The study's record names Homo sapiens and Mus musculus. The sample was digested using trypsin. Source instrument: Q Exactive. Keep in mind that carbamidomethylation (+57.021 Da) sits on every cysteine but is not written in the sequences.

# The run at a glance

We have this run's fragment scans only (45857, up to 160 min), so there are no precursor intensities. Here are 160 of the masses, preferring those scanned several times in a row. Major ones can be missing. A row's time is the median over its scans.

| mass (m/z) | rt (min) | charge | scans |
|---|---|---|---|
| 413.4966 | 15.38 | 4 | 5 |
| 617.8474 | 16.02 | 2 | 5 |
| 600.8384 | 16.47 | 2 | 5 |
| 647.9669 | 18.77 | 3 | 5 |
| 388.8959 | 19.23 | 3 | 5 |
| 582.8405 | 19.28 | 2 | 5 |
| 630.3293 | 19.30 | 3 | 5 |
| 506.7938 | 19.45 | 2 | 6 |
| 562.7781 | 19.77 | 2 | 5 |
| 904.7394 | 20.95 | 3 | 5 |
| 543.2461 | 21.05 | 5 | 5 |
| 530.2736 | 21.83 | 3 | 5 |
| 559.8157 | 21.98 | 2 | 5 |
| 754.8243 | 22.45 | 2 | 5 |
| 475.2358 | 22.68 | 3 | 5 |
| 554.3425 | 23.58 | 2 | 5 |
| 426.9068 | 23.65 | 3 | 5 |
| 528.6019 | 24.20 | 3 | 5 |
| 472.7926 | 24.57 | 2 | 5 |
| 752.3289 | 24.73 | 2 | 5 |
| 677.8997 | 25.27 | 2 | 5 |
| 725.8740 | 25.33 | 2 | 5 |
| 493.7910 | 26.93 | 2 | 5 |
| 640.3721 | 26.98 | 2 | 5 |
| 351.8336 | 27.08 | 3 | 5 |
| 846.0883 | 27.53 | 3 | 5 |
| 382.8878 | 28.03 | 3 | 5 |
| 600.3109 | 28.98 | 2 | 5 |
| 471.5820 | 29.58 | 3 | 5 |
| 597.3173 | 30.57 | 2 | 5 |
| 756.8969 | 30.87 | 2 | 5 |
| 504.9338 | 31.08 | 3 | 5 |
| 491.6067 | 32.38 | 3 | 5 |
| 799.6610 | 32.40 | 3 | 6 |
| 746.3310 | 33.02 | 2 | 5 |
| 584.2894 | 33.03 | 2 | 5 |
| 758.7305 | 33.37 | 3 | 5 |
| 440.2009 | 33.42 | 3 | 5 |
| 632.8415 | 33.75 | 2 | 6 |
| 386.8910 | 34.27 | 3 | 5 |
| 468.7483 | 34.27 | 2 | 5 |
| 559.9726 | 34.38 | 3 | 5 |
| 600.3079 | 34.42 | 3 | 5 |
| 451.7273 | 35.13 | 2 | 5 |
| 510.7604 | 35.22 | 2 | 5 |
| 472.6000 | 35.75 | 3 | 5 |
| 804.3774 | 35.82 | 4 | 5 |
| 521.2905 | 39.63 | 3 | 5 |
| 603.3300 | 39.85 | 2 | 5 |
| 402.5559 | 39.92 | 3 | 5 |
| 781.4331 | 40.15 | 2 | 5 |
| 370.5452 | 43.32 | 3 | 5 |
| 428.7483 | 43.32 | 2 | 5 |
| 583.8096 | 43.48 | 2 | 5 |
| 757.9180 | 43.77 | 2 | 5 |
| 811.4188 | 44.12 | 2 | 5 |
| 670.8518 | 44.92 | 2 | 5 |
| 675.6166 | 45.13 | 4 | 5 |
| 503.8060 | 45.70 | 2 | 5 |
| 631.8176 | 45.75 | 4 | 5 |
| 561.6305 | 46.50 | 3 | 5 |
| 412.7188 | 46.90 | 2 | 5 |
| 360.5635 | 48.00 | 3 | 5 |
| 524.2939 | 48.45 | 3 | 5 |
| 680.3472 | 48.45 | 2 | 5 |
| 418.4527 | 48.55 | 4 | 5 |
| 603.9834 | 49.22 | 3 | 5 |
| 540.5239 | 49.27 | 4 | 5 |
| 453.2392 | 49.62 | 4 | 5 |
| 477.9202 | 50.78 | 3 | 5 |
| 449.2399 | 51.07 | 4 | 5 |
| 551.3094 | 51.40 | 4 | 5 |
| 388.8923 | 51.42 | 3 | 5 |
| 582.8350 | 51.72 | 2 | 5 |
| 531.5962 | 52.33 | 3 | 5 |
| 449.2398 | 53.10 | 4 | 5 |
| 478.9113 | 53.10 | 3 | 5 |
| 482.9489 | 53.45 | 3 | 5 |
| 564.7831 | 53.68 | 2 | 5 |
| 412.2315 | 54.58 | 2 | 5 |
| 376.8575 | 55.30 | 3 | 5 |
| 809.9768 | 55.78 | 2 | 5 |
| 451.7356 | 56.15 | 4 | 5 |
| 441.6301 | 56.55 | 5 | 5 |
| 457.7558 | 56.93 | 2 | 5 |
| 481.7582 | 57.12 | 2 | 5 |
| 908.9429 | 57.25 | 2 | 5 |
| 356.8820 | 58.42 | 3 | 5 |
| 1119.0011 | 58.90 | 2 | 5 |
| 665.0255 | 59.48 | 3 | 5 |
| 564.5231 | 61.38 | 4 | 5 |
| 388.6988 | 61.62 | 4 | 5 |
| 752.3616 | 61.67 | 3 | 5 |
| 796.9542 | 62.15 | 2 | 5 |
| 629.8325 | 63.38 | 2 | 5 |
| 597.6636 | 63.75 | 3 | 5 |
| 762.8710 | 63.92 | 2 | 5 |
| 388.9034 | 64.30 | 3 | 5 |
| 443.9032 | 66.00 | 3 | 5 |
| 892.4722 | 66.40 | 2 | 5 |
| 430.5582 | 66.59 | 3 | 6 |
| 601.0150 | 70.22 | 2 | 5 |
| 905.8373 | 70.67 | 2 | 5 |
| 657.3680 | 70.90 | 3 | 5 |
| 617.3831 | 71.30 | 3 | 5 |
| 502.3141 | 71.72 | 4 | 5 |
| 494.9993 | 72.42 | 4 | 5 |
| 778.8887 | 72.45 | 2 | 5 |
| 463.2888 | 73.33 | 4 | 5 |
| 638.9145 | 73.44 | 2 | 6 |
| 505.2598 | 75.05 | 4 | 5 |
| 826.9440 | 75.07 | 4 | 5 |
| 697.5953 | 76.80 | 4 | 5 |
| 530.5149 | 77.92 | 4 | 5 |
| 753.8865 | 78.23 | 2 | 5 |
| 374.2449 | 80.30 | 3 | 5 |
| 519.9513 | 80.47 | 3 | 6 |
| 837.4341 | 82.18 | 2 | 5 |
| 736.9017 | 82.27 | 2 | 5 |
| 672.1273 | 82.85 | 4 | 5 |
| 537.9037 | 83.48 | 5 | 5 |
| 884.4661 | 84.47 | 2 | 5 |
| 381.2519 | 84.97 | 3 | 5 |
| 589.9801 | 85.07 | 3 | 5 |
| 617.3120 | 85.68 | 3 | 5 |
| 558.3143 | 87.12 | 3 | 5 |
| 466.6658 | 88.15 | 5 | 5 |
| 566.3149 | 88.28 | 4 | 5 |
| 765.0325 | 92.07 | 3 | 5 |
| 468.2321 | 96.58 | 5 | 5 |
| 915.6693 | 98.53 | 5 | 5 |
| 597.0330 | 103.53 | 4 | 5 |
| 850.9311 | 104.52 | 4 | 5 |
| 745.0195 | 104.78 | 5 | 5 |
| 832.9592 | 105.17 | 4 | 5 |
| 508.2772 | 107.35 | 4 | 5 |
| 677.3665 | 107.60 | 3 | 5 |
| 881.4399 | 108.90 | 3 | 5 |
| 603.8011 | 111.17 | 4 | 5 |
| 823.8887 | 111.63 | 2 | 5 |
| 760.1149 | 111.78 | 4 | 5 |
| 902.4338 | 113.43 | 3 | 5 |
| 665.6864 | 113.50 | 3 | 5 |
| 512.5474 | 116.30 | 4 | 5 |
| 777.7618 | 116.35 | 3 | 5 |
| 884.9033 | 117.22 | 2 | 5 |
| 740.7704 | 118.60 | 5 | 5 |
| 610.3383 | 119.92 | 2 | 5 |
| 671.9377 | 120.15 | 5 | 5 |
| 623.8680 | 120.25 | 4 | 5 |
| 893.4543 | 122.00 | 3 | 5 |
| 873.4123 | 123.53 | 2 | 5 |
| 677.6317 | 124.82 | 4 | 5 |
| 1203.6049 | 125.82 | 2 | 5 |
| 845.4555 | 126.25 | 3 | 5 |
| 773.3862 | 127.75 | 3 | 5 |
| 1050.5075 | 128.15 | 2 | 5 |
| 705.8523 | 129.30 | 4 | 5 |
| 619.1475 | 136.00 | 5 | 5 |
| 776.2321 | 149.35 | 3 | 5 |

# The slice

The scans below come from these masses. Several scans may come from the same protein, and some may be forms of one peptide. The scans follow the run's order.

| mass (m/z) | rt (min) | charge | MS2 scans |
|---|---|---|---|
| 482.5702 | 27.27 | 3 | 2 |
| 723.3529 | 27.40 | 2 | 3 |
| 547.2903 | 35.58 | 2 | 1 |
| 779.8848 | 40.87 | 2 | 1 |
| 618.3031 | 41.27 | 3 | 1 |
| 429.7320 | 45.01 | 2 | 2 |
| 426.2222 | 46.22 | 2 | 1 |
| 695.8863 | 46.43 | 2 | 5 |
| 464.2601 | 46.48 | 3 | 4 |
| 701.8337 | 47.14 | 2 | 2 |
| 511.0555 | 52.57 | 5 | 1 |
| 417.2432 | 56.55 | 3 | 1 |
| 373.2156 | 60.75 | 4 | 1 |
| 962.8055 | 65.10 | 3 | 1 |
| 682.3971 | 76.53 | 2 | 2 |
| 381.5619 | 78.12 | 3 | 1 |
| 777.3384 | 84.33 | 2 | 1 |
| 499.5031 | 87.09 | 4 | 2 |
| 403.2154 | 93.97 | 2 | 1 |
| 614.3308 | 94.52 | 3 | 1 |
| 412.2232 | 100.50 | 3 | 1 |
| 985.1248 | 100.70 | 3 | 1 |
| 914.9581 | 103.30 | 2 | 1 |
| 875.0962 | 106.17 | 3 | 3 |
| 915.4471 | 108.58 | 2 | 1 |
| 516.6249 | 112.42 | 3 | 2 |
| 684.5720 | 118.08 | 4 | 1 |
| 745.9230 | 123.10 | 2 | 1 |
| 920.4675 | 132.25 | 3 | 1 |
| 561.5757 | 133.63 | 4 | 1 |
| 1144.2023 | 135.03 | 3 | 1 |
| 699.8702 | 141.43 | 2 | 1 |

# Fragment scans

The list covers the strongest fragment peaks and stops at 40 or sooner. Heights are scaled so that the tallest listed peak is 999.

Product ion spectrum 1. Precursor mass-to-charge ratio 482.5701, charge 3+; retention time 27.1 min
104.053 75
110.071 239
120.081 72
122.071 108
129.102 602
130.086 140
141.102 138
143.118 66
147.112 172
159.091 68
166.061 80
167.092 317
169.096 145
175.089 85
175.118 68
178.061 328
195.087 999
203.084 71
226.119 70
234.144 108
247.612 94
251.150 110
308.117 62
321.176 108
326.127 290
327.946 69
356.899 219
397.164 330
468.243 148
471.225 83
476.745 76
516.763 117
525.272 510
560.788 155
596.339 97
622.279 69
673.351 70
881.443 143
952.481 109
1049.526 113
Peak identities: 147.11: y1 +K | 234.14: y2 +S | 321.18: y3 +S | 468.24: y4 +F | 596.34: y5 +K | 881.44: y8 +GNN | 952.48: y9 +A | 476.75: y9 2+ | 1049.53: y10 +P | 525.27: y10 2+ | 560.79: y11 2+ +A | 195.09: b2 +GH | 326.13: b3 +M | 397.16: b4 +A | 247.61: b5 2+ +P | 622.28: b7 +AG | 129.10: y1-H2O | 130.09: y1-NH3 | 516.76: y10-NH3 2+ | 308.12: b3-H2O | 167.09: a2 | 141.10: AP-CO internal | 169.10: AP internal | 175.09: MA-CO internal | 203.08: MA internal | 226.12: PAG internal | 104.05: imm(M) | 110.07: imm(H) | 120.08: imm(F)
Ranked matches:
* GHMAPAGNNKFSSK (near certain)
From: Nuclease EXOG, mitochondrial (EXOG, Q9Y2C4)

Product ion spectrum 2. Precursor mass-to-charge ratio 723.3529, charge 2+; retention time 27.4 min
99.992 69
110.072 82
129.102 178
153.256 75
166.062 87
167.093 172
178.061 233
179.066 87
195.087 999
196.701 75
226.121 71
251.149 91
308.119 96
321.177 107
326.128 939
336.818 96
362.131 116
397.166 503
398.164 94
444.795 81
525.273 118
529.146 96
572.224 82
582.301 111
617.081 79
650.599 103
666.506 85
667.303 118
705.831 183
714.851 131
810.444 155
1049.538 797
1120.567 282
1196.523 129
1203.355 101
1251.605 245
The same neutral mass as scan 1, in a different charge state and at about the same time. The peaks in common include that scan's b2, b3, b4, y3, y10 and y10 2+.
Peak identities: 321.18: y3 +SSK | 1049.54: y10 | 525.27: y10 2+ | 1120.57: y11 +A | 1251.61: y12 +M | 195.09: b2 +GH | 326.13: b3 +M | 397.17: b4 +A | 129.10: y1-H2O | 308.12: b3-H2O | 167.09: a2 | 582.30: PAGNNK internal | 110.07: imm(H)
Ranked matches:
* GHMAPAGNNKFSSK (very likely)
From: Nuclease EXOG, mitochondrial (EXOG, Q9Y2C4)

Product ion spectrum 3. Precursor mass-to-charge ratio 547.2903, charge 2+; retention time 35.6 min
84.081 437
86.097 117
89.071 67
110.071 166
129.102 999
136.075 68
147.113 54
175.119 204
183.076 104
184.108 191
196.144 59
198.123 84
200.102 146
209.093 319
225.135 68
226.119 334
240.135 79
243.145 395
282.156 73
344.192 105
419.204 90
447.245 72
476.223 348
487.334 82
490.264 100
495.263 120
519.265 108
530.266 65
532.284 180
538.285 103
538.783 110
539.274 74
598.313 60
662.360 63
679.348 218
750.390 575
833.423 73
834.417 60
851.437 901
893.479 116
Peak identities: 175.12: y1 +R | 532.28: y5 | 679.35: y6 +F | 750.39: y7 +A | 851.44: y8 +T | 490.26: y9 2+ +K | 243.15: b2 +NK | 344.19: b3 +T | 833.42: y8-H2O | 834.42: y8-NH3 | 225.14: b2-H2O | 226.12: b2-NH3 | 538.29: precursor-H2O 2+ | 538.78: precursor-NH3 2+ | 84.08: imm(K-NH3)
Ranked matches:
* NKTAFSNVGR (near certain)
From: Translation initiation factor IF-3, mitochondrial (MTIF3, Q9H2K0)

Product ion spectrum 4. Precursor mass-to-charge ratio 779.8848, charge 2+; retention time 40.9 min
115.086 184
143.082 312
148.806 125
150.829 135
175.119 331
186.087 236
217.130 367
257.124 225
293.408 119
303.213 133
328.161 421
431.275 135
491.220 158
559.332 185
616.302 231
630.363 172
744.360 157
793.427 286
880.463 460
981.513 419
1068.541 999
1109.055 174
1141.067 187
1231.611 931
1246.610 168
Peak identities: 175.12: y1 +R | 303.21: y2 +K | 431.28: y3 +Q | 559.33: y4 +Q | 630.36: y5 +A | 793.43: y6 +Y | 880.46: y7 +S | 981.51: y8 +T | 1068.54: y9 +S | 1231.61: y10 +Y | 616.30: y10 2+ | 744.36: y13 2+ +AGQ | 143.08: b2 +AA | 328.16: b4 +GQ | 491.22: b5 +Y | 115.09: a2 | 186.09: GQ internal | 257.12: QQ internal
Ranked matches:
* AAGQYSTSYAQQKR (near certain)
From: Isoform 2 of Dynamin-like GTPase OPA1, mitochondrial (OPA1, O60313-2) (or a close relative)

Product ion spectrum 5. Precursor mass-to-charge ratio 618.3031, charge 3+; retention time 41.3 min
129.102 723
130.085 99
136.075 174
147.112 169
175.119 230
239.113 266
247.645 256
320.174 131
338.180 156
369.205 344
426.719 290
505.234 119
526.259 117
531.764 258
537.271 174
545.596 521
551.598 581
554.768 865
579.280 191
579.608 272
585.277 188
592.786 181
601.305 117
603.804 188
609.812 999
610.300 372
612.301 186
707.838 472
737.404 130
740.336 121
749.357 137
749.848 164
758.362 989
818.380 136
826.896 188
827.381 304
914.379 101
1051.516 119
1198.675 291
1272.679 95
Peak identities: 175.12: y1 +R | 247.65: y3 2+ +YR | 737.40: y5 +KD | 369.21: y5 2+ | 426.72: y6 2+ +D | 707.84: y11 2+ | 758.36: y12 2+ +T | 826.90: y13 2+ +H | 551.60: y13 3+ | 585.28: y14 3+ +T | 338.18: b3 +VTH | 749.36: y12-H2O 2+ | 749.85: y12-NH3 2+ | 818.38: y13-NH3 2+ | 320.17: b3-H2O | 612.30: precursor-H2O 3+ | 136.08: imm(Y)
Ranked matches:
* VTHTGQVYDDKDYRR (near certain)
From: NADH dehydrogenase [ubiquinone] iron-sulfur protein 6, mitochondrial (NDUFS6, O75380)

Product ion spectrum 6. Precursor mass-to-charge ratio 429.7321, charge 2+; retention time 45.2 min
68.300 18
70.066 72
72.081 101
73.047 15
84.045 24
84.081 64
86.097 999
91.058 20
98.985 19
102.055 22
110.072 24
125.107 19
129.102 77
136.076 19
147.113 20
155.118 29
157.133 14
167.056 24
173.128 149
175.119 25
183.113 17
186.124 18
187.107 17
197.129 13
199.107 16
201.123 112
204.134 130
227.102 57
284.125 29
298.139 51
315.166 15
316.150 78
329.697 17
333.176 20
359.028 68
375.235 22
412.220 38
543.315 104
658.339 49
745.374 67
Peak identities: 147.11: y1 +K | 204.13: y2 +G | 333.18: y3 +E | 543.32: y5 +IP | 658.34: y6 +D | 745.37: y7 +S | 201.12: b2 +LS | 316.15: b3 +D | 129.10: y1-H2O | 186.12: y2-H2O | 187.11: y2-NH3 | 315.17: y3-H2O | 412.22: y4-H2O | 183.11: b2-H2O | 298.14: b3-H2O | 173.13: a2 | 199.11: PE-CO internal | 227.10: PE internal | 284.13: PEG internal | 70.07: imm(P) | 84.05: imm(E-H2O) | 84.08: imm(K-NH3) | 86.10: imm(L/I) | 102.06: imm(E)
Ranked matches:
* LSDIPEGK (near certain)
From: Cytochrome b-c1 complex subunit Rieske, mitochondrial (UQCRFS1, P47985) (or a close relative)

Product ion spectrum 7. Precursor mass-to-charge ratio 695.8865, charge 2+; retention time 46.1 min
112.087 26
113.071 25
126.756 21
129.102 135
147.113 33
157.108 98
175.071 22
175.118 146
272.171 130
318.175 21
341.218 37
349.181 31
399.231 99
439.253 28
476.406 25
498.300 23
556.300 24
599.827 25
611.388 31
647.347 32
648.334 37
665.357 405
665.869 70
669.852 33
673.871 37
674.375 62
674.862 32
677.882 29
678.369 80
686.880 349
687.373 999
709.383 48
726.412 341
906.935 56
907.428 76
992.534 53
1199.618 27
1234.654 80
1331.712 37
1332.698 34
Peak identities: 175.12: y1 +R | 349.18: y3 +SS | 665.36: y6 +STK | 992.53: y9 +VLD | 1234.65: y11 +LE | 399.23: b3 +RLE | 498.30: b4 +V | 611.39: b5 +L | 726.41: b6 +D | 157.11: y1-H2O | 647.35: y6-H2O | 648.33: y6-NH3 | 709.38: b6-NH3 | 556.30: b10-H2O 2+ | 1199.62: b11-NH3 | 599.83: b11-H2O 2+ | 686.88: precursor-H2O 2+ | 687.37: precursor-NH3 2+ | 175.07: SS internal | 112.09: imm(R-NH3)
Ranked matches:
* RLEVLDSTKSSR (near certain)
From: Cytochrome b-c1 complex subunit Rieske, mitochondrial (UQCRFS1, P47985) (or a close relative)

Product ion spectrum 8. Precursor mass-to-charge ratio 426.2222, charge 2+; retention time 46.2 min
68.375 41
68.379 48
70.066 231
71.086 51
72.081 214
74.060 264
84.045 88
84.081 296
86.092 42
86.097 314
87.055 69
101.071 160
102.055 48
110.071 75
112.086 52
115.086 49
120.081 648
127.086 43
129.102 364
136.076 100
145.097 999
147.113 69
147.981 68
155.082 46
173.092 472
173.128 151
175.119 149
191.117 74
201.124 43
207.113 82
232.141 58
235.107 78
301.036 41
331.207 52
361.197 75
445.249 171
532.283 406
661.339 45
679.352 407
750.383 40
Relative to scan 3, the neutral mass is about 242.14 Da lighter. Recurring here: scan 3's y1, y5, y6 and y7.
Peak identities: 175.12: y1 +R | 232.14: y2 +G | 331.21: y3 +V | 445.25: y4 +N | 532.28: y5 +S | 679.35: y6 +F | 750.38: y7 +A | 173.09: b2 +TA | 661.34: y6-H2O | 155.08: b2-H2O | 74.06: a1 | 145.10: a2 | 207.11: FS-CO internal | 235.11: FS internal | 72.08: imm(V) | 87.06: imm(N) | 112.09: imm(R-NH3) | 120.08: imm(F)
Ranked matches:
* TAFSNVGR (near certain)
From: Translation initiation factor IF-3, mitochondrial (MTIF3, Q9H2K0)

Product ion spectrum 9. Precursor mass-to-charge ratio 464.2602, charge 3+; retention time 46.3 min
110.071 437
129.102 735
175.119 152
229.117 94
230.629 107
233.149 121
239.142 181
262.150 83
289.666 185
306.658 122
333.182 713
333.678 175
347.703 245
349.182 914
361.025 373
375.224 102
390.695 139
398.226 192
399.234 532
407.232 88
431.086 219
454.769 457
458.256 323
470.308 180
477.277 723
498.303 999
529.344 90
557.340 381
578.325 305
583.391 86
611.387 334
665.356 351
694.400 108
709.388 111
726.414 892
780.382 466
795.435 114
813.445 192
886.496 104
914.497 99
The same neutral mass as scan 7, in a different charge state and at about the same time. Shared peaks include scan 7's b3, b4, b5, b6, y1, y3 and y6.
Peak identities: 175.12: y1 +R | 262.15: y2 +S | 349.18: y3 +S | 477.28: y4 +K | 239.14: y4 2+ | 578.33: y5 +T | 289.67: y5 2+ | 665.36: y6 +S | 333.18: y6 2+ | 780.38: y7 +D | 390.70: y7 2+ | 399.23: b3 +RLE | 498.30: b4 +V | 611.39: b5 +L | 726.41: b6 +D | 813.45: b7 +S | 914.50: b8 +T | 230.63: y4-NH3 2+ | 709.39: b6-NH3 | 795.44: b7-H2O | 470.31: a4 | 583.39: a5 | 886.50: a8 | 458.26: precursor-H2O 3+ | 229.12: EV internal
Ranked matches:
* RLEVLDSTKSSR (near certain)
From: Cytochrome b-c1 complex subunit Rieske, mitochondrial (UQCRFS1, P47985) (or a close relative)

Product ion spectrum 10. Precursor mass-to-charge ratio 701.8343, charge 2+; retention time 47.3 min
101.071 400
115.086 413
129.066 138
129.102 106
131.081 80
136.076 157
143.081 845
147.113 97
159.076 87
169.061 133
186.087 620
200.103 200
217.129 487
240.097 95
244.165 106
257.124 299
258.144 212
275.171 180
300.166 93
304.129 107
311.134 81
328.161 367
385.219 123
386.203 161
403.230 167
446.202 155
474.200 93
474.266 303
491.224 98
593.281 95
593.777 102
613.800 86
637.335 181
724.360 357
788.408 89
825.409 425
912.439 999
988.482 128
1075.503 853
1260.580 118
Compared with scan 4, this peptide measures about 156.10 Da lighter. The peaks in common include scan 4's b2, b4 and b5. Moved by the same mass: scan 4's y2 to 147.11 (y1 here), y3 to 275.17 (y2 here), y4 to 403.23 (y3 here), y5 to 474.27 (y4 here), y6 to 637.34 (y5 here).
Peak identities: 147.11: y1 +K | 275.17: y2 +Q | 403.23: y3 +Q | 474.27: y4 +A | 637.34: y5 +Y | 724.36: y6 +S | 825.41: y7 +T | 912.44: y8 +S | 1075.50: y9 +Y | 1260.58: y11 +GQ | 143.08: b2 +AA | 200.10: b3 +G | 328.16: b4 +Q | 491.22: b5 +Y | 129.10: y1-H2O | 258.14: y2-NH3 | 385.22: y3-H2O | 386.20: y3-NH3 | 593.28: y10-H2O 2+ | 593.78: y10-NH3 2+ | 311.13: b4-NH3 | 474.20: b5-NH3 | 115.09: a2 | 300.17: a4 | 129.07: AG internal | 186.09: GQ internal | 257.12: QQ internal | 101.07: imm(Q) | 136.08: imm(Y)
Ranked matches:
* AAGQYSTSYAQQK (near certain)
From: Isoform 2 of Dynamin-like GTPase OPA1, mitochondrial (OPA1, O60313-2) (or a close relative)

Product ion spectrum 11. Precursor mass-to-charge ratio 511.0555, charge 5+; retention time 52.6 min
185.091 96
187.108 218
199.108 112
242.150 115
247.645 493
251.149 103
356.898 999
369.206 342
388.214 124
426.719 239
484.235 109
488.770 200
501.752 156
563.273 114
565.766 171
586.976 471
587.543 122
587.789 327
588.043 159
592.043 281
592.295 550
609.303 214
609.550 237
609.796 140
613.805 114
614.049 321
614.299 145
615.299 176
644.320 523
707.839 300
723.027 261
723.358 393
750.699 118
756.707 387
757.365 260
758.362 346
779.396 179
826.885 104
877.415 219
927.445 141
Relative to scan 5, the neutral mass is about 698.35 Da heavier. Recurring here: scan 5's y3 2+, y5 2+, y6 2+, y11 2+, y12 2+ and y13 2+.
Peak identities: 247.65: y3 2+ +YRR | 369.21: y5 2+ +KD | 426.72: y6 2+ +D | 484.24: y7 2+ +D | 565.77: y8 2+ +Y | 615.30: y9 2+ +V | 707.84: y11 2+ +GQ | 758.36: y12 2+ +T | 826.89: y13 2+ +H | 877.42: y14 2+ +T | 723.03: y18 3+ | 756.71: y19 3+ +T | 187.11: b2 +VS | 185.09: SP internal | 199.11: PT internal | 723.36: y18 3+ 13C
Ranked matches:
* VSPTGEKVTHTGQVYDDKDYRR (near certain)
From: NADH dehydrogenase [ubiquinone] iron-sulfur protein 6, mitochondrial (NDUFS6, O75380)

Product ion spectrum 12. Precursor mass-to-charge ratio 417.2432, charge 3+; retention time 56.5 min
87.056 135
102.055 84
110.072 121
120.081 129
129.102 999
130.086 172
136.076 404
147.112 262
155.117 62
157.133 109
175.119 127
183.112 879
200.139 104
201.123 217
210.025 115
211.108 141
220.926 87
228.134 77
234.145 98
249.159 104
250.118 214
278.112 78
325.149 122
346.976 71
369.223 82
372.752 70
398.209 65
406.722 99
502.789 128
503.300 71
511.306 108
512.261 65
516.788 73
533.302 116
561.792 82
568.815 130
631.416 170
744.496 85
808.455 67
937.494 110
Peak identities: 147.11: y1 +K | 631.42: y5 | 744.50: y6 +I | 372.75: y6 2+ | 511.31: y8 2+ +NY | 129.10: y1-H2O | 130.09: y1-NH3 | 502.79: y8-NH3 2+ | 211.11: b2-H2O | 325.15: b3-H2O | 102.06: a1 | 201.12: a2 | 87.06: imm(N) | 136.08: imm(Y)
Ranked matches:
* EVNYIDKIKK (very likely)
From: Quinone oxidoreductase (CRYZ, Q08257)

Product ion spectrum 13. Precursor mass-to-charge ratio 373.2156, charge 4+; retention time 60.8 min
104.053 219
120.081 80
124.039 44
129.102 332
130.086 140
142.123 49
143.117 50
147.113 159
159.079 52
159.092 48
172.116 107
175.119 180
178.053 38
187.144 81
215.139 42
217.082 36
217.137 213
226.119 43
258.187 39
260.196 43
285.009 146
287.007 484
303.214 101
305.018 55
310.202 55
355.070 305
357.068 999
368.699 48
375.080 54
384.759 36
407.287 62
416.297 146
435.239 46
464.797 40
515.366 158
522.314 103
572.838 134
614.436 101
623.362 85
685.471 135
Peak identities: 175.12: y1 +R | 303.21: y2 +K | 416.30: y3 +L | 515.37: y4 +V | 258.19: y4 2+ | 614.44: y5 +V | 685.47: y6 +A | 407.29: y7 2+ +K | 464.80: y8 2+ +D | 310.20: y8 3+ | 522.31: y9 2+ +D | 572.84: y10 2+ +T | 623.36: y11 2+ +T | 217.14: a2 | 104.05: imm(M)
Ranked matches:
* MLTTDDKAVVLKR (near certain)
From: FAD-dependent oxidoreductase domain-containing protein 1 (FOXRED1, Q96CU9)

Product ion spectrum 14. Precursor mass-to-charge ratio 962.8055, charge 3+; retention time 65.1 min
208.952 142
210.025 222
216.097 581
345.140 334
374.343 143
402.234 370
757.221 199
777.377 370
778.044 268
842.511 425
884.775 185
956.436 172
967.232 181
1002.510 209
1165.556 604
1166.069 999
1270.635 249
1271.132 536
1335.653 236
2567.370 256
Peak identities: -
Ranked matches: no confident match

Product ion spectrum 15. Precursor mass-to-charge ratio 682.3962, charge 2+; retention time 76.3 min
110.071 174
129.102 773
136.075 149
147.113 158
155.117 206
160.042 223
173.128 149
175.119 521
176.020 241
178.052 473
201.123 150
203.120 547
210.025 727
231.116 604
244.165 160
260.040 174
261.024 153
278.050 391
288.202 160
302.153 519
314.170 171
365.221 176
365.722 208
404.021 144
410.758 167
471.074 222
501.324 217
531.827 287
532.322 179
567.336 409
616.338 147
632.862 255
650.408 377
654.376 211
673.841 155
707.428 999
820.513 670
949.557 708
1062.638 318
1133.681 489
Peak identities: 175.12: y1 +R | 288.20: y2 +I | 650.41: y5 +PHK | 707.43: y6 +G | 820.51: y7 +L | 410.76: y7 2+ | 949.56: y8 +E | 1062.64: y9 +L | 531.83: y9 2+ | 1133.68: y10 +A | 567.34: y10 2+ | 632.86: y11 2+ +M | 231.12: b2 +VM | 302.15: b3 +A | 203.12: a2 | 314.17: ALE internal | 110.07: imm(H)
Ranked matches:
* VMALELGPHKIR (near certain)
From: L-xylulose reductase (DCXR, Q7Z4W1)

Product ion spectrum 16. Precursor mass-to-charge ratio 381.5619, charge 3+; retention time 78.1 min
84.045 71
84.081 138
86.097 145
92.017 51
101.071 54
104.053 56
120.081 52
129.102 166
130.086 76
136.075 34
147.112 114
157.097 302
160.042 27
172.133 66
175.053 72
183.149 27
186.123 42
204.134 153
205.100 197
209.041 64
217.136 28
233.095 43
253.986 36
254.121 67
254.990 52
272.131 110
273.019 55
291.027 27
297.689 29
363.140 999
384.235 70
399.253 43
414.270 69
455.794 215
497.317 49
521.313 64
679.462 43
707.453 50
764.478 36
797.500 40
Peak identities: 147.11: y1 +K | 204.13: y2 +G | 414.27: y4 +PL | 797.50: y7 +NRI | 399.25: y7 2+ | 455.79: y8 2+ +L | 521.31: y9 2+ +M | 233.10: b2 +TM | 129.10: y1-H2O | 130.09: y1-NH3 | 186.12: y2-H2O | 205.10: a2 | 384.24: LNR internal | 497.32: LNRI internal | 84.08: imm(K-NH3) | 86.10: imm(L/I) | 104.05: imm(M)
Ranked matches:
* TMLNRIPLGK (near certain)
From: L-xylulose reductase (DCXR, Q7Z4W1)

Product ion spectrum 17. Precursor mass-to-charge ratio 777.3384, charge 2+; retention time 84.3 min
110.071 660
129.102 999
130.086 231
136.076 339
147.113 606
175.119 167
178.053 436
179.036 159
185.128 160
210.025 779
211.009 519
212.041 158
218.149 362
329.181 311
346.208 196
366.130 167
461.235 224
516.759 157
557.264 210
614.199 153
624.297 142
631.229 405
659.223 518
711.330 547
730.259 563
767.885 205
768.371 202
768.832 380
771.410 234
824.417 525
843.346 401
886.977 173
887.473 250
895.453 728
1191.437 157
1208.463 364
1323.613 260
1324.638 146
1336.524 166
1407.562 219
Peak identities: 147.11: y1 +K | 218.15: y2 +A | 346.21: y3 +Q | 461.24: y4 +D | 624.30: y5 +Y | 711.33: y6 +S | 824.42: y7 +L | 895.45: y8 +A | 516.76: y9 2+ +H | 659.22: b5 | 730.26: b6 +A | 843.35: b7 +L | 1208.46: b10 +SYD | 1336.52: b11 +Q | 1407.56: b12 +A | 129.10: y1-H2O | 130.09: y1-NH3 | 329.18: y3-NH3 | 1191.44: b10-NH3 | 631.23: a5 | 768.83: precursor-NH3 2+ | 185.13: AL internal | 366.13: SYD internal | 110.07: imm(H) | 136.08: imm(Y)
Ranked matches:
* CYTN(-nh3)HALSYDQAK (likely)
From: Nuclease EXOG, mitochondrial (EXOG, Q9Y2C4), if the peptide is right

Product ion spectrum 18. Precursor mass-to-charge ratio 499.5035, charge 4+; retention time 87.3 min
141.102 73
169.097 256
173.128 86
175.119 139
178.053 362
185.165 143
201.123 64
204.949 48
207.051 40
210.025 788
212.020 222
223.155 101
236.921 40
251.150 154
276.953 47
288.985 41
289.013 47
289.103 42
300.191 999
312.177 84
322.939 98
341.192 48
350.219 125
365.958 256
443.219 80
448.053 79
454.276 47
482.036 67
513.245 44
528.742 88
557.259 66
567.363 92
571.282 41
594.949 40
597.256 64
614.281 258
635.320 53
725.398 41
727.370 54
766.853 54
Peak identities: 175.12: y1 +R | 312.18: y2 +H | 443.22: y3 +M | 557.26: y4 +N | 614.28: y5 +G | 727.37: y6 +L | 571.28: y10 2+ | 766.85: y13 2+ +FDE | 594.95: y15 3+ +HL | 350.22: b3 +VIH | 725.40: b6 +LFD | 597.26: y5-NH3 | 185.17: a2 | 513.25: HLFD internal
Ranked matches:
* VIHLFDEKGNDLGNMHR (near certain)
From: Translation initiation factor IF-3, mitochondrial (MTIF3, Q9H2K0)

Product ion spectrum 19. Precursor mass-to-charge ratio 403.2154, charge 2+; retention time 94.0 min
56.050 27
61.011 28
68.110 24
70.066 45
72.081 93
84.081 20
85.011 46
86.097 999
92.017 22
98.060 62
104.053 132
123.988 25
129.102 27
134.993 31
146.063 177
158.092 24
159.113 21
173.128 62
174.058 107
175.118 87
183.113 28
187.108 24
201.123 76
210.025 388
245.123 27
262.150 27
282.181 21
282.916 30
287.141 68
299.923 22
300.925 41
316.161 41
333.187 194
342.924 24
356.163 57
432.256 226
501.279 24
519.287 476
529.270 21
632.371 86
Peak identities: 175.12: y1 +R | 262.15: y2 +S | 333.19: y3 +A | 432.26: y4 +V | 519.29: y5 +S | 632.37: y6 +L | 174.06: b1 +(ac)-M | 287.14: b2 +L | 158.09: y1-NH3 | 245.12: y2-NH3 | 316.16: y3-NH3 | 501.28: y5-H2O | 356.16: b3-H2O | 146.06: a1 | 159.11: SV-CO internal | 173.13: LS-CO internal | 183.11: LS-H2O internal | 187.11: SV internal | 201.12: LS internal | 72.08: imm(V) | 86.10: imm(L/I) | 104.05: imm(M)
Ranked matches:
* (ac)-MLSVASR (near certain)
From: Cytochrome b-c1 complex subunit Rieske, mitochondrial (UQCRFS1, P47985)

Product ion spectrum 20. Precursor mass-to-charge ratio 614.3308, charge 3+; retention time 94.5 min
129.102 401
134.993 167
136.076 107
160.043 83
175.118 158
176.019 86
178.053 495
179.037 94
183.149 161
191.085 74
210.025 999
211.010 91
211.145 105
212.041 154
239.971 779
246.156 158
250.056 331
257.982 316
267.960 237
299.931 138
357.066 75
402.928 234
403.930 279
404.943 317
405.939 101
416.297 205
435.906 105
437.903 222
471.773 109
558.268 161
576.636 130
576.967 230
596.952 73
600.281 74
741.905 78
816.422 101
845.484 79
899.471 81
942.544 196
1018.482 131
Peak identities: 416.30: y3 +LRK | 845.48: y7 | 942.54: y8 +P | 471.77: y8 2+ | 576.64: y14 3+ | 211.15: b2 +LP | 129.10: y1-H2O | 183.15: a2 | 576.97: y14 3+ 13C
Ranked matches:
* LPMNKEWPSNLDLRK (very likely)
From: Carbamoyl-phosphate synthase [ammonia], mitochondrial (CPS1, P31327)

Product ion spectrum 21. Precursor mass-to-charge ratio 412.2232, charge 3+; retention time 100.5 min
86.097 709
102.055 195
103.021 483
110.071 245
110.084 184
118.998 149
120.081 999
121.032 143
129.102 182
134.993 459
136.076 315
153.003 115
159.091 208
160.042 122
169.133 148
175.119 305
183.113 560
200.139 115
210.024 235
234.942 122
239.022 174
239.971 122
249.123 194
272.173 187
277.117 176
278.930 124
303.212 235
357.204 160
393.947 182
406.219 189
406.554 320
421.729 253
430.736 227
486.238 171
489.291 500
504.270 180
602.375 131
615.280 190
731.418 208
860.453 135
Peak identities: 175.12: y1 +R | 303.21: y2 +K | 489.29: y3 +W | 602.38: y4 +L | 731.42: y5 +E | 860.45: y6 +E | 430.74: y6 2+ | 504.27: y7 2+ +F | 357.20: y5-H2O 2+ | 421.73: y6-H2O 2+ | 486.24: b4-H2O | 615.28: b5-H2O | 200.14: a2 | 406.22: precursor-H2O 3+ | 406.55: precursor-NH3 3+ | 249.12: FE-CO internal | 277.12: FE internal | 86.10: imm(L/I) | 102.06: imm(E) | 120.08: imm(F) | 159.09: imm(W)
Ranked matches:
* QVFEELWKR (near certain)
From: Glutamyl-tRNA(Gln) amidotransferase subunit B, mitochondrial (GATB, O75879)

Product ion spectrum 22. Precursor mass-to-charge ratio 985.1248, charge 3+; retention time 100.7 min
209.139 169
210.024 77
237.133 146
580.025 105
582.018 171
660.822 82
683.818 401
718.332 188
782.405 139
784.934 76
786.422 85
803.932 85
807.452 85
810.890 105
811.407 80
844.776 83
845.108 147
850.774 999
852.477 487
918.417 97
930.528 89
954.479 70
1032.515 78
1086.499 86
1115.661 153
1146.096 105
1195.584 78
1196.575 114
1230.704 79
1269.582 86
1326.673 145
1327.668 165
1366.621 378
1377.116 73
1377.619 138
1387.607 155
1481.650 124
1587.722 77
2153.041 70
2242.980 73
Peak identities: 1269.58: y11 | 1366.62: y12 +P | 683.82: y12 2+ | 1481.65: y13 +D | 1377.62: y25 2+ | 1196.58: b12 | 1587.72: b15 +LYD
Ranked matches:
* AKPEGALQN(deam)NDGLYDPDCDESGLFKAK (long shot)
* AKPEGALQNN(deam)DGLYDPDCDESGLFKAK (long shot)
* AKPEGALQ(deam)NNDGLYDPDCDESGLFKAK (long shot)
The doubt is over which residue is modified.
From: Epithelial cell adhesion molecule (EPCAM, P16422), if the peptide is right

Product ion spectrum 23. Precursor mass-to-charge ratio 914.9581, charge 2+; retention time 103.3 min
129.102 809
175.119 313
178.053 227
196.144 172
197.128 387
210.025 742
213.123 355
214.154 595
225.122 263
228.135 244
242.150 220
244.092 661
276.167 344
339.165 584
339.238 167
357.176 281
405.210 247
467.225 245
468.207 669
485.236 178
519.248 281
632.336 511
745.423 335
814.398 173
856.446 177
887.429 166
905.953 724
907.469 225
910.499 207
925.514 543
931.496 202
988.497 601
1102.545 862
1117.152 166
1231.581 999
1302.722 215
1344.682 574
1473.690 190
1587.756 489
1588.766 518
Peak identities: 175.12: y1 +R | 276.17: y2 +T | 405.21: y3 +E | 519.25: y4 +N | 632.34: y5 +L | 745.42: y6 +I | 931.50: y8 +GE | 988.50: y9 +G | 1102.55: y10 +N | 1231.58: y11 +E | 1344.68: y12 +L | 1473.69: y13 +E | 1587.76: y14 +N | 242.15: b2 +QI | 485.24: b4 +NE | 856.45: y7-H2O | 225.12: b2-NH3 | 339.17: b3-NH3 | 467.23: b4-H2O | 468.21: b4-NH3 | 214.15: a2 | 905.95: precursor-H2O 2+ | 228.14: IN internal | 244.09: NE internal | 357.18: INE internal | 1588.77: y14 13C
Ranked matches:
* QINELENGGEILNETR (near certain)
From: Glutamyl-tRNA(Gln) amidotransferase subunit B, mitochondrial (GATB, O75879)

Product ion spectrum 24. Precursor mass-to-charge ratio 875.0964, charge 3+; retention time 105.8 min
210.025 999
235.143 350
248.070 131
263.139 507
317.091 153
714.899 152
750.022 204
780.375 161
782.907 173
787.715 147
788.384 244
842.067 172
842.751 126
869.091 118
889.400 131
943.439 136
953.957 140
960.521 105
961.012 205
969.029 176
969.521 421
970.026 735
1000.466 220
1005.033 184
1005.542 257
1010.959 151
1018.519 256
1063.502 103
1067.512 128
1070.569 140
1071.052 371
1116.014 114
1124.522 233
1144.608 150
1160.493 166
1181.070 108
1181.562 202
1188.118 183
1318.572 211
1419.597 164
Peak identities: 780.38: y6 | 943.44: y7 +Y | 1000.47: y8 +G | 1160.49: y9 +C | 1318.57: y11 +GT | 1419.60: y12 +T | 889.40: y15 2+ +ETK | 1010.96: y17 2+ +DK | 1067.51: y18 2+ +L | 1124.52: y19 2+ +N | 750.02: y19 3+ | 1181.07: y20 2+ +I | 787.72: y20 3+ | 842.07: y21 3+ +Y | 263.14: b2 +VY | 1116.01: y19-NH3 2+ | 235.14: a2 | 869.09: precursor-H2O 3+ | 1181.56: y20 2+ 13C
Ranked matches:
* VYINLDKETKTGTCGYCGLQFR (near certain)
From: NADH dehydrogenase [ubiquinone] iron-sulfur protein 6, mitochondrial (NDUFS6, O75380)

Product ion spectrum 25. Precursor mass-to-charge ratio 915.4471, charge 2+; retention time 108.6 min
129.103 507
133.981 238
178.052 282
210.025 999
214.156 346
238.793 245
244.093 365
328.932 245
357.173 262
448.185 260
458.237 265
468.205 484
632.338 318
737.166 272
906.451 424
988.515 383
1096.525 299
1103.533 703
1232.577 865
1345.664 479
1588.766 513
Relative to scan 23, this peptide measures about 0.98 Da heavier. Shared peaks include scan 23's y5 and y9. Shifted by that mass: scan 23's y10 to 1103.53, y11 to 1232.58, y12 to 1345.66, y14 to 1588.77.
Peak identities: 632.34: y5 | 988.52: y9 | 1103.53: y10 +N(deam) | 1232.58: y11 +E | 1345.66: y12 +L | 1588.77: y14 +NE | 468.21: b4-NH3 | 214.16: a2 | 906.45: precursor-H2O 2+ | 244.09: NE internal
Ranked matches:
* QINELEN(deam)GGEILNETR (very likely)
From: Glutamyl-tRNA(Gln) amidotransferase subunit B, mitochondrial (GATB, O75879)

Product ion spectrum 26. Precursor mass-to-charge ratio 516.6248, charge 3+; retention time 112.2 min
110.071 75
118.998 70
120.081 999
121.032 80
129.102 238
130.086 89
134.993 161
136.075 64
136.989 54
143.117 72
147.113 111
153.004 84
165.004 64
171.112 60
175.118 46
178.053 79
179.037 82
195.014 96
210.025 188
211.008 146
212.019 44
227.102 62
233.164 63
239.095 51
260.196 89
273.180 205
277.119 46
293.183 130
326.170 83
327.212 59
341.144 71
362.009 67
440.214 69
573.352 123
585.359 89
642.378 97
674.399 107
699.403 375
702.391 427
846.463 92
Peak identities: 147.11: y1 +K | 260.20: y2 +L | 585.36: y5 +PEV | 293.18: y5 2+ | 642.38: y6 +G | 699.40: y7 +G | 846.46: y8 +F | 171.11: b2 +AV | 327.21: b3 +R | 573.35: b5 +VF | 702.39: b6 +E | 129.10: y1-H2O | 130.09: y1-NH3 | 143.12: a2 | 674.40: a6 | 227.10: PE internal | 277.12: FE internal | 326.17: PEV internal | 341.14: GGPE internal | 120.08: imm(F)
Ranked matches:
* AVRVFEFGGPEVLK (near certain)
From: Quinone oxidoreductase (CRYZ, Q08257)

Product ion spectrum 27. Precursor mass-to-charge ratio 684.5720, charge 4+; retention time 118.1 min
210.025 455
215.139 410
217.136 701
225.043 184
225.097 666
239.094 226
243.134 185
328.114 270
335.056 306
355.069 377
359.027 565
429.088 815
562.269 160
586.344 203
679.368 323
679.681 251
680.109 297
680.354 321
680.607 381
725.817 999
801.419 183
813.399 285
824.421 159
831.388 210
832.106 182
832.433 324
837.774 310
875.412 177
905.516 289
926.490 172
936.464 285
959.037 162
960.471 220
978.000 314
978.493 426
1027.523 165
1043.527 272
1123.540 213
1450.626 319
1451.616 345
Peak identities: 813.40: y6 | 960.47: y7 +F | 1123.54: y8 +Y | 562.27: y8 2+ | 1450.63: y11 +PDD | 725.82: y11 2+ | 1043.53: b9 | 217.14: a2 | 328.11: PDD internal
Ranked matches:
* IMENLKNAEIEPDDYFMSRYEK (toss-up)
From: Nuclease EXOG, mitochondrial (EXOG, Q9Y2C4), if the peptide is right

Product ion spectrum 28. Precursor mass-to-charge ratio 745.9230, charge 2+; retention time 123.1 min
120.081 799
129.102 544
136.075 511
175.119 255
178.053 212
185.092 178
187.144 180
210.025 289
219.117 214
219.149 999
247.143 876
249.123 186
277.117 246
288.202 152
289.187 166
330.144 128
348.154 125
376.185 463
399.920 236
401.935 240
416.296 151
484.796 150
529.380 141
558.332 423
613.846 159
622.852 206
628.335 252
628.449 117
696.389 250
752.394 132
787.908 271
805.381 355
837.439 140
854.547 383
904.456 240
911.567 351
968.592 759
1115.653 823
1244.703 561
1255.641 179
Peak identities: 175.12: y1 +R | 288.20: y2 +L | 416.30: y3 +K | 529.38: y4 +L | 628.45: y5 +V | 854.55: y7 +PE | 911.57: y8 +G | 968.59: y9 +G | 484.80: y9 2+ | 1115.65: y10 +F | 558.33: y10 2+ | 1244.70: y11 +E | 622.85: y11 2+ | 696.39: y12 2+ +F | 247.14: b2 +VF | 376.19: b3 +E | 613.85: y11-H2O 2+ | 219.15: a2 | 249.12: FE-CO internal | 277.12: FE internal | 120.08: imm(F)
Ranked matches:
* VFEFGGPEVLKLR (near certain)
From: Quinone oxidoreductase (CRYZ, Q08257)

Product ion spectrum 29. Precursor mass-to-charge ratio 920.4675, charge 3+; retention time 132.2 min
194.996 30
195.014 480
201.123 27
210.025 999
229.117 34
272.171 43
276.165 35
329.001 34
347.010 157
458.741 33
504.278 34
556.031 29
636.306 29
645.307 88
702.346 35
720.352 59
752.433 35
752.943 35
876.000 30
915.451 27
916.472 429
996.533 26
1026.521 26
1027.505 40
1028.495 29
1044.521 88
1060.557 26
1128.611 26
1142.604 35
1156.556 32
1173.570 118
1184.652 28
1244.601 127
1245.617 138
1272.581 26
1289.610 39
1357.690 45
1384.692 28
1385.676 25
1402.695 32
Peak identities: 276.17: y2 +TR | 504.28: y4 +VE | 720.35: y6 +SE | 916.47: y8 +PV | 458.74: y8 2+ | 1044.52: y9 +Q | 1173.57: y10 +E | 1244.60: y11 +A | 1357.69: y12 +I | 1289.61: b11 | 645.31: b11 2+ | 1402.70: b12 +L | 702.35: y6-H2O | 1026.52: y9-H2O | 1027.51: y9-NH3 | 1156.56: b10-H2O | 1272.58: b11-NH3 | 636.31: b11-H2O 2+ | 1384.69: b12-H2O | 1385.68: b12-NH3
Ranked matches:
* QKEVN(deam)ENFAIDLIAEQPVSEVETR (toss-up)
* QKEVNEN(deam)FAIDLIAEQPVSEVETR (toss-up)
The doubt is over which residue is modified.
From: NADH dehydrogenase [ubiquinone] iron-sulfur protein 6, mitochondrial (NDUFS6, O75380), if the peptide is right

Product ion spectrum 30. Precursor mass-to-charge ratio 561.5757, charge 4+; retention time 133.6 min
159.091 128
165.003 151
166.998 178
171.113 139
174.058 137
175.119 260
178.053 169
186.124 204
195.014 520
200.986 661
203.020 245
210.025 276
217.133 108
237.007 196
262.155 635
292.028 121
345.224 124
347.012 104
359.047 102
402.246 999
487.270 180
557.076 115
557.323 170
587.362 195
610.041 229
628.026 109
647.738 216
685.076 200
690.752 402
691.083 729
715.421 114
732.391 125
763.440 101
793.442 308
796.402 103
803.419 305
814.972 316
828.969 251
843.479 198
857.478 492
Peak identities: 175.12: y1 +R | 345.22: y3 +IG | 402.25: y4 +G | 587.36: y6 +GK | 715.42: y8 +GA | 610.04: y18 3+ | 647.74: y19 3+ +L | 690.75: y20 3+ +E | 174.06: b1 +(ac)-M | 793.44: b14 2+ | 828.97: b15 2+ +A | 857.48: b16 2+ +G | 557.08: precursor-H2O 4+ | 557.32: precursor-NH3 4+ | 691.08: y20 3+ 13C
Ranked matches:
* (ac)-MELFLAGRRVLVTGAGKGIGR (near certain)
From: L-xylulose reductase (DCXR, Q7Z4W1)

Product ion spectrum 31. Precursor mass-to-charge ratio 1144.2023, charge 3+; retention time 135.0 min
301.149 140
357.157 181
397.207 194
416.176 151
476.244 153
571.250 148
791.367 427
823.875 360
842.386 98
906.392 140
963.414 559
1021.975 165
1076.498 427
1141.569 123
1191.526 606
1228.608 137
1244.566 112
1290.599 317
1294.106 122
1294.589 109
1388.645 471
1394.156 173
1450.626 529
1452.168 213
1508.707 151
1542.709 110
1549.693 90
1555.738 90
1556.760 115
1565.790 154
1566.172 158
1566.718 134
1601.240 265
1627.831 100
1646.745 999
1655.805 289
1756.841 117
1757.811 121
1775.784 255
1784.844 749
Peak identities: 476.24: y4 | 791.37: y6 +WE | 906.39: y7 +D | 963.41: y8 +G | 1076.50: y9 +L | 1191.53: y10 +D | 1290.60: y11 +V | 1450.63: y12 +C | 1549.69: y13 +V | 1646.75: y14 +P | 823.88: y14 2+ | 1775.78: y15 +E | 1021.98: y18 2+ +PGI | 1244.57: y21 2+ +REC | 1294.11: y22 2+ +V | 1394.16: y24 2+ +SL | 1601.24: y28 2+ | 301.15: b3 +TQA | 416.18: b4 +D | 1228.61: b11 | 1388.65: b12 +C | 1542.71: b14 +PG | 1655.81: b15 +I | 1784.84: b16 +E | 1756.84: a16 | 357.16: PVC internal | 397.21: PGIE internal | 571.25: PVCVD internal
Ranked matches:
* TQADLDSLVRECPGIEPVCVDLGDWEATER (near certain)
From: L-xylulose reductase (DCXR, Q7Z4W1)

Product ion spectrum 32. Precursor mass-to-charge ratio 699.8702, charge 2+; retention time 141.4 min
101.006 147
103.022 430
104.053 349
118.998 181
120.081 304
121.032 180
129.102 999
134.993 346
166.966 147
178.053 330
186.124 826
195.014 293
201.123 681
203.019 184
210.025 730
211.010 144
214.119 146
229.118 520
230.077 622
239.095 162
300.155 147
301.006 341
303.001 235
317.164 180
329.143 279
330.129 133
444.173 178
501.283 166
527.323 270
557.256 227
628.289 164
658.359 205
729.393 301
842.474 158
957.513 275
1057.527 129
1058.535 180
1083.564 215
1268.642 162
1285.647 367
Peak identities: -
Ranked matches: no peptide assigned

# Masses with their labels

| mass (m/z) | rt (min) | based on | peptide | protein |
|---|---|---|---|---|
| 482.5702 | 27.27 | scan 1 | GHMAPAGNNKFSSK | EXOG |
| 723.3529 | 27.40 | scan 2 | GHMAPAGNNKFSSK | EXOG |
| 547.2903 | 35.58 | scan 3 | NKTAFSNVGR | MTIF3 |
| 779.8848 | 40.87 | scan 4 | AAGQYSTSYAQQKR | OPA1 (or a close relative) |
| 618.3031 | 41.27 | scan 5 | VTHTGQVYDDKDYRR | NDUFS6 |
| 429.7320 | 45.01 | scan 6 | LSDIPEGK | UQCRFS1 (or a close relative) |
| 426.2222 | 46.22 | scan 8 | TAFSNVGR | MTIF3 |
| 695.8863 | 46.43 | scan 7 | RLEVLDSTKSSR | UQCRFS1 (or a close relative) |
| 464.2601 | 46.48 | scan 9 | RLEVLDSTKSSR | UQCRFS1 (or a close relative) |
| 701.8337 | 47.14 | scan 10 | AAGQYSTSYAQQK | OPA1 (or a close relative) |
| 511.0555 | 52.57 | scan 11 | VSPTGEKVTHTGQVYDDKDYRR | NDUFS6 |
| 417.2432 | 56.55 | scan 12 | EVNYIDKIKK | CRYZ |
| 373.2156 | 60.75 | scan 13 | MLTTDDKAVVLKR | FOXRED1 |
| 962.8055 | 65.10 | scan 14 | unknown | - |
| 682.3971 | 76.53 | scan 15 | VMALELGPHKIR | DCXR |
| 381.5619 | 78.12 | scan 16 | TMLNRIPLGK | DCXR |
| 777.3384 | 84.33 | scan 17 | CYTN(-nh3)HALSYDQAK (uncertain) | EXOG, if the peptide is right |
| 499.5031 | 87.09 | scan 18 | VIHLFDEKGNDLGNMHR | MTIF3 |
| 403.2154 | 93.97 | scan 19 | (ac)-MLSVASR | UQCRFS1 |
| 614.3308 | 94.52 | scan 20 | LPMNKEWPSNLDLRK | CPS1 |
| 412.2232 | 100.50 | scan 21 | QVFEELWKR | GATB |
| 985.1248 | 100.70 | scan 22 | AKPEGALQN(deam)NDGLYDPDCDESGLFKAK (only a guess) | EPCAM, if the peptide is right |
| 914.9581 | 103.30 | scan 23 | QINELENGGEILNETR | GATB |
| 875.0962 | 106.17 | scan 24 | VYINLDKETKTGTCGYCGLQFR | NDUFS6 |
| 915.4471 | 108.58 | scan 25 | QINELEN(deam)GGEILNETR | GATB |
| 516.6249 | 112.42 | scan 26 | AVRVFEFGGPEVLK | CRYZ |
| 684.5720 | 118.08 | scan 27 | IMENLKNAEIEPDDYFMSRYEK (uncertain) | EXOG, if the peptide is right |
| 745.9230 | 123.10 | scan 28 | VFEFGGPEVLKLR | CRYZ |
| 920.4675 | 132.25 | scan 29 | QKEVN(deam)ENFAIDLIAEQPVSEVETR (only a guess) | NDUFS6, if the peptide is right |
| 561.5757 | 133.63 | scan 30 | (ac)-MELFLAGRRVLVTGAGKGIGR | DCXR |
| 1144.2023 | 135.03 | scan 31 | TQADLDSLVRECPGIEPVCVDLGDWEATER | DCXR |
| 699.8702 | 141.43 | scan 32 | unknown | - |

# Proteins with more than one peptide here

- Scans 3, 8 and 18: 3 peptides of Translation initiation factor IF-3, mitochondrial (MTIF3, Q9H2K0). These scans cover residues 71-80 and 86-102 of its 278 residues.
- Scans 4 and 10: 2 peptides of Isoform 2 of Dynamin-like GTPase OPA1, mitochondrial (OPA1, O60313-2). These scans cover residues 231-244 of its 997 residues. Each could also come from a close relative.
- Scans 5, 11 and 24: 3 peptides of NADH dehydrogenase [ubiquinone] iron-sulfur protein 6, mitochondrial (NDUFS6, O75380). These scans cover residues 32-53 and 99-120 of its 124 residues. Scan 29 may belong here too.
- Scans 6, 7, 9 and 19: 3 peptides of Cytochrome b-c1 complex subunit Rieske, mitochondrial (UQCRFS1, P47985). These scans cover residues 1-7, 93-104 and 156-163 of its 274 residues. 2 of the peptides could also come from a close relative.
- Scans 12, 26 and 28: 3 peptides of Quinone oxidoreductase (CRYZ, Q08257). These scans cover residues 10-25 and 202-211 of its 329 residues.
- Scans 15, 16, 30 and 31: 4 peptides of L-xylulose reductase (DCXR, Q7Z4W1). These scans cover residues 1-21, 40-69, 162-173 and 199-208 of its 244 residues.
- Scans 21, 23 and 25: 2 peptides of Glutamyl-tRNA(Gln) amidotransferase subunit B, mitochondrial (GATB, O75879). These scans cover residues 299-314 and 470-478 of its 557 residues.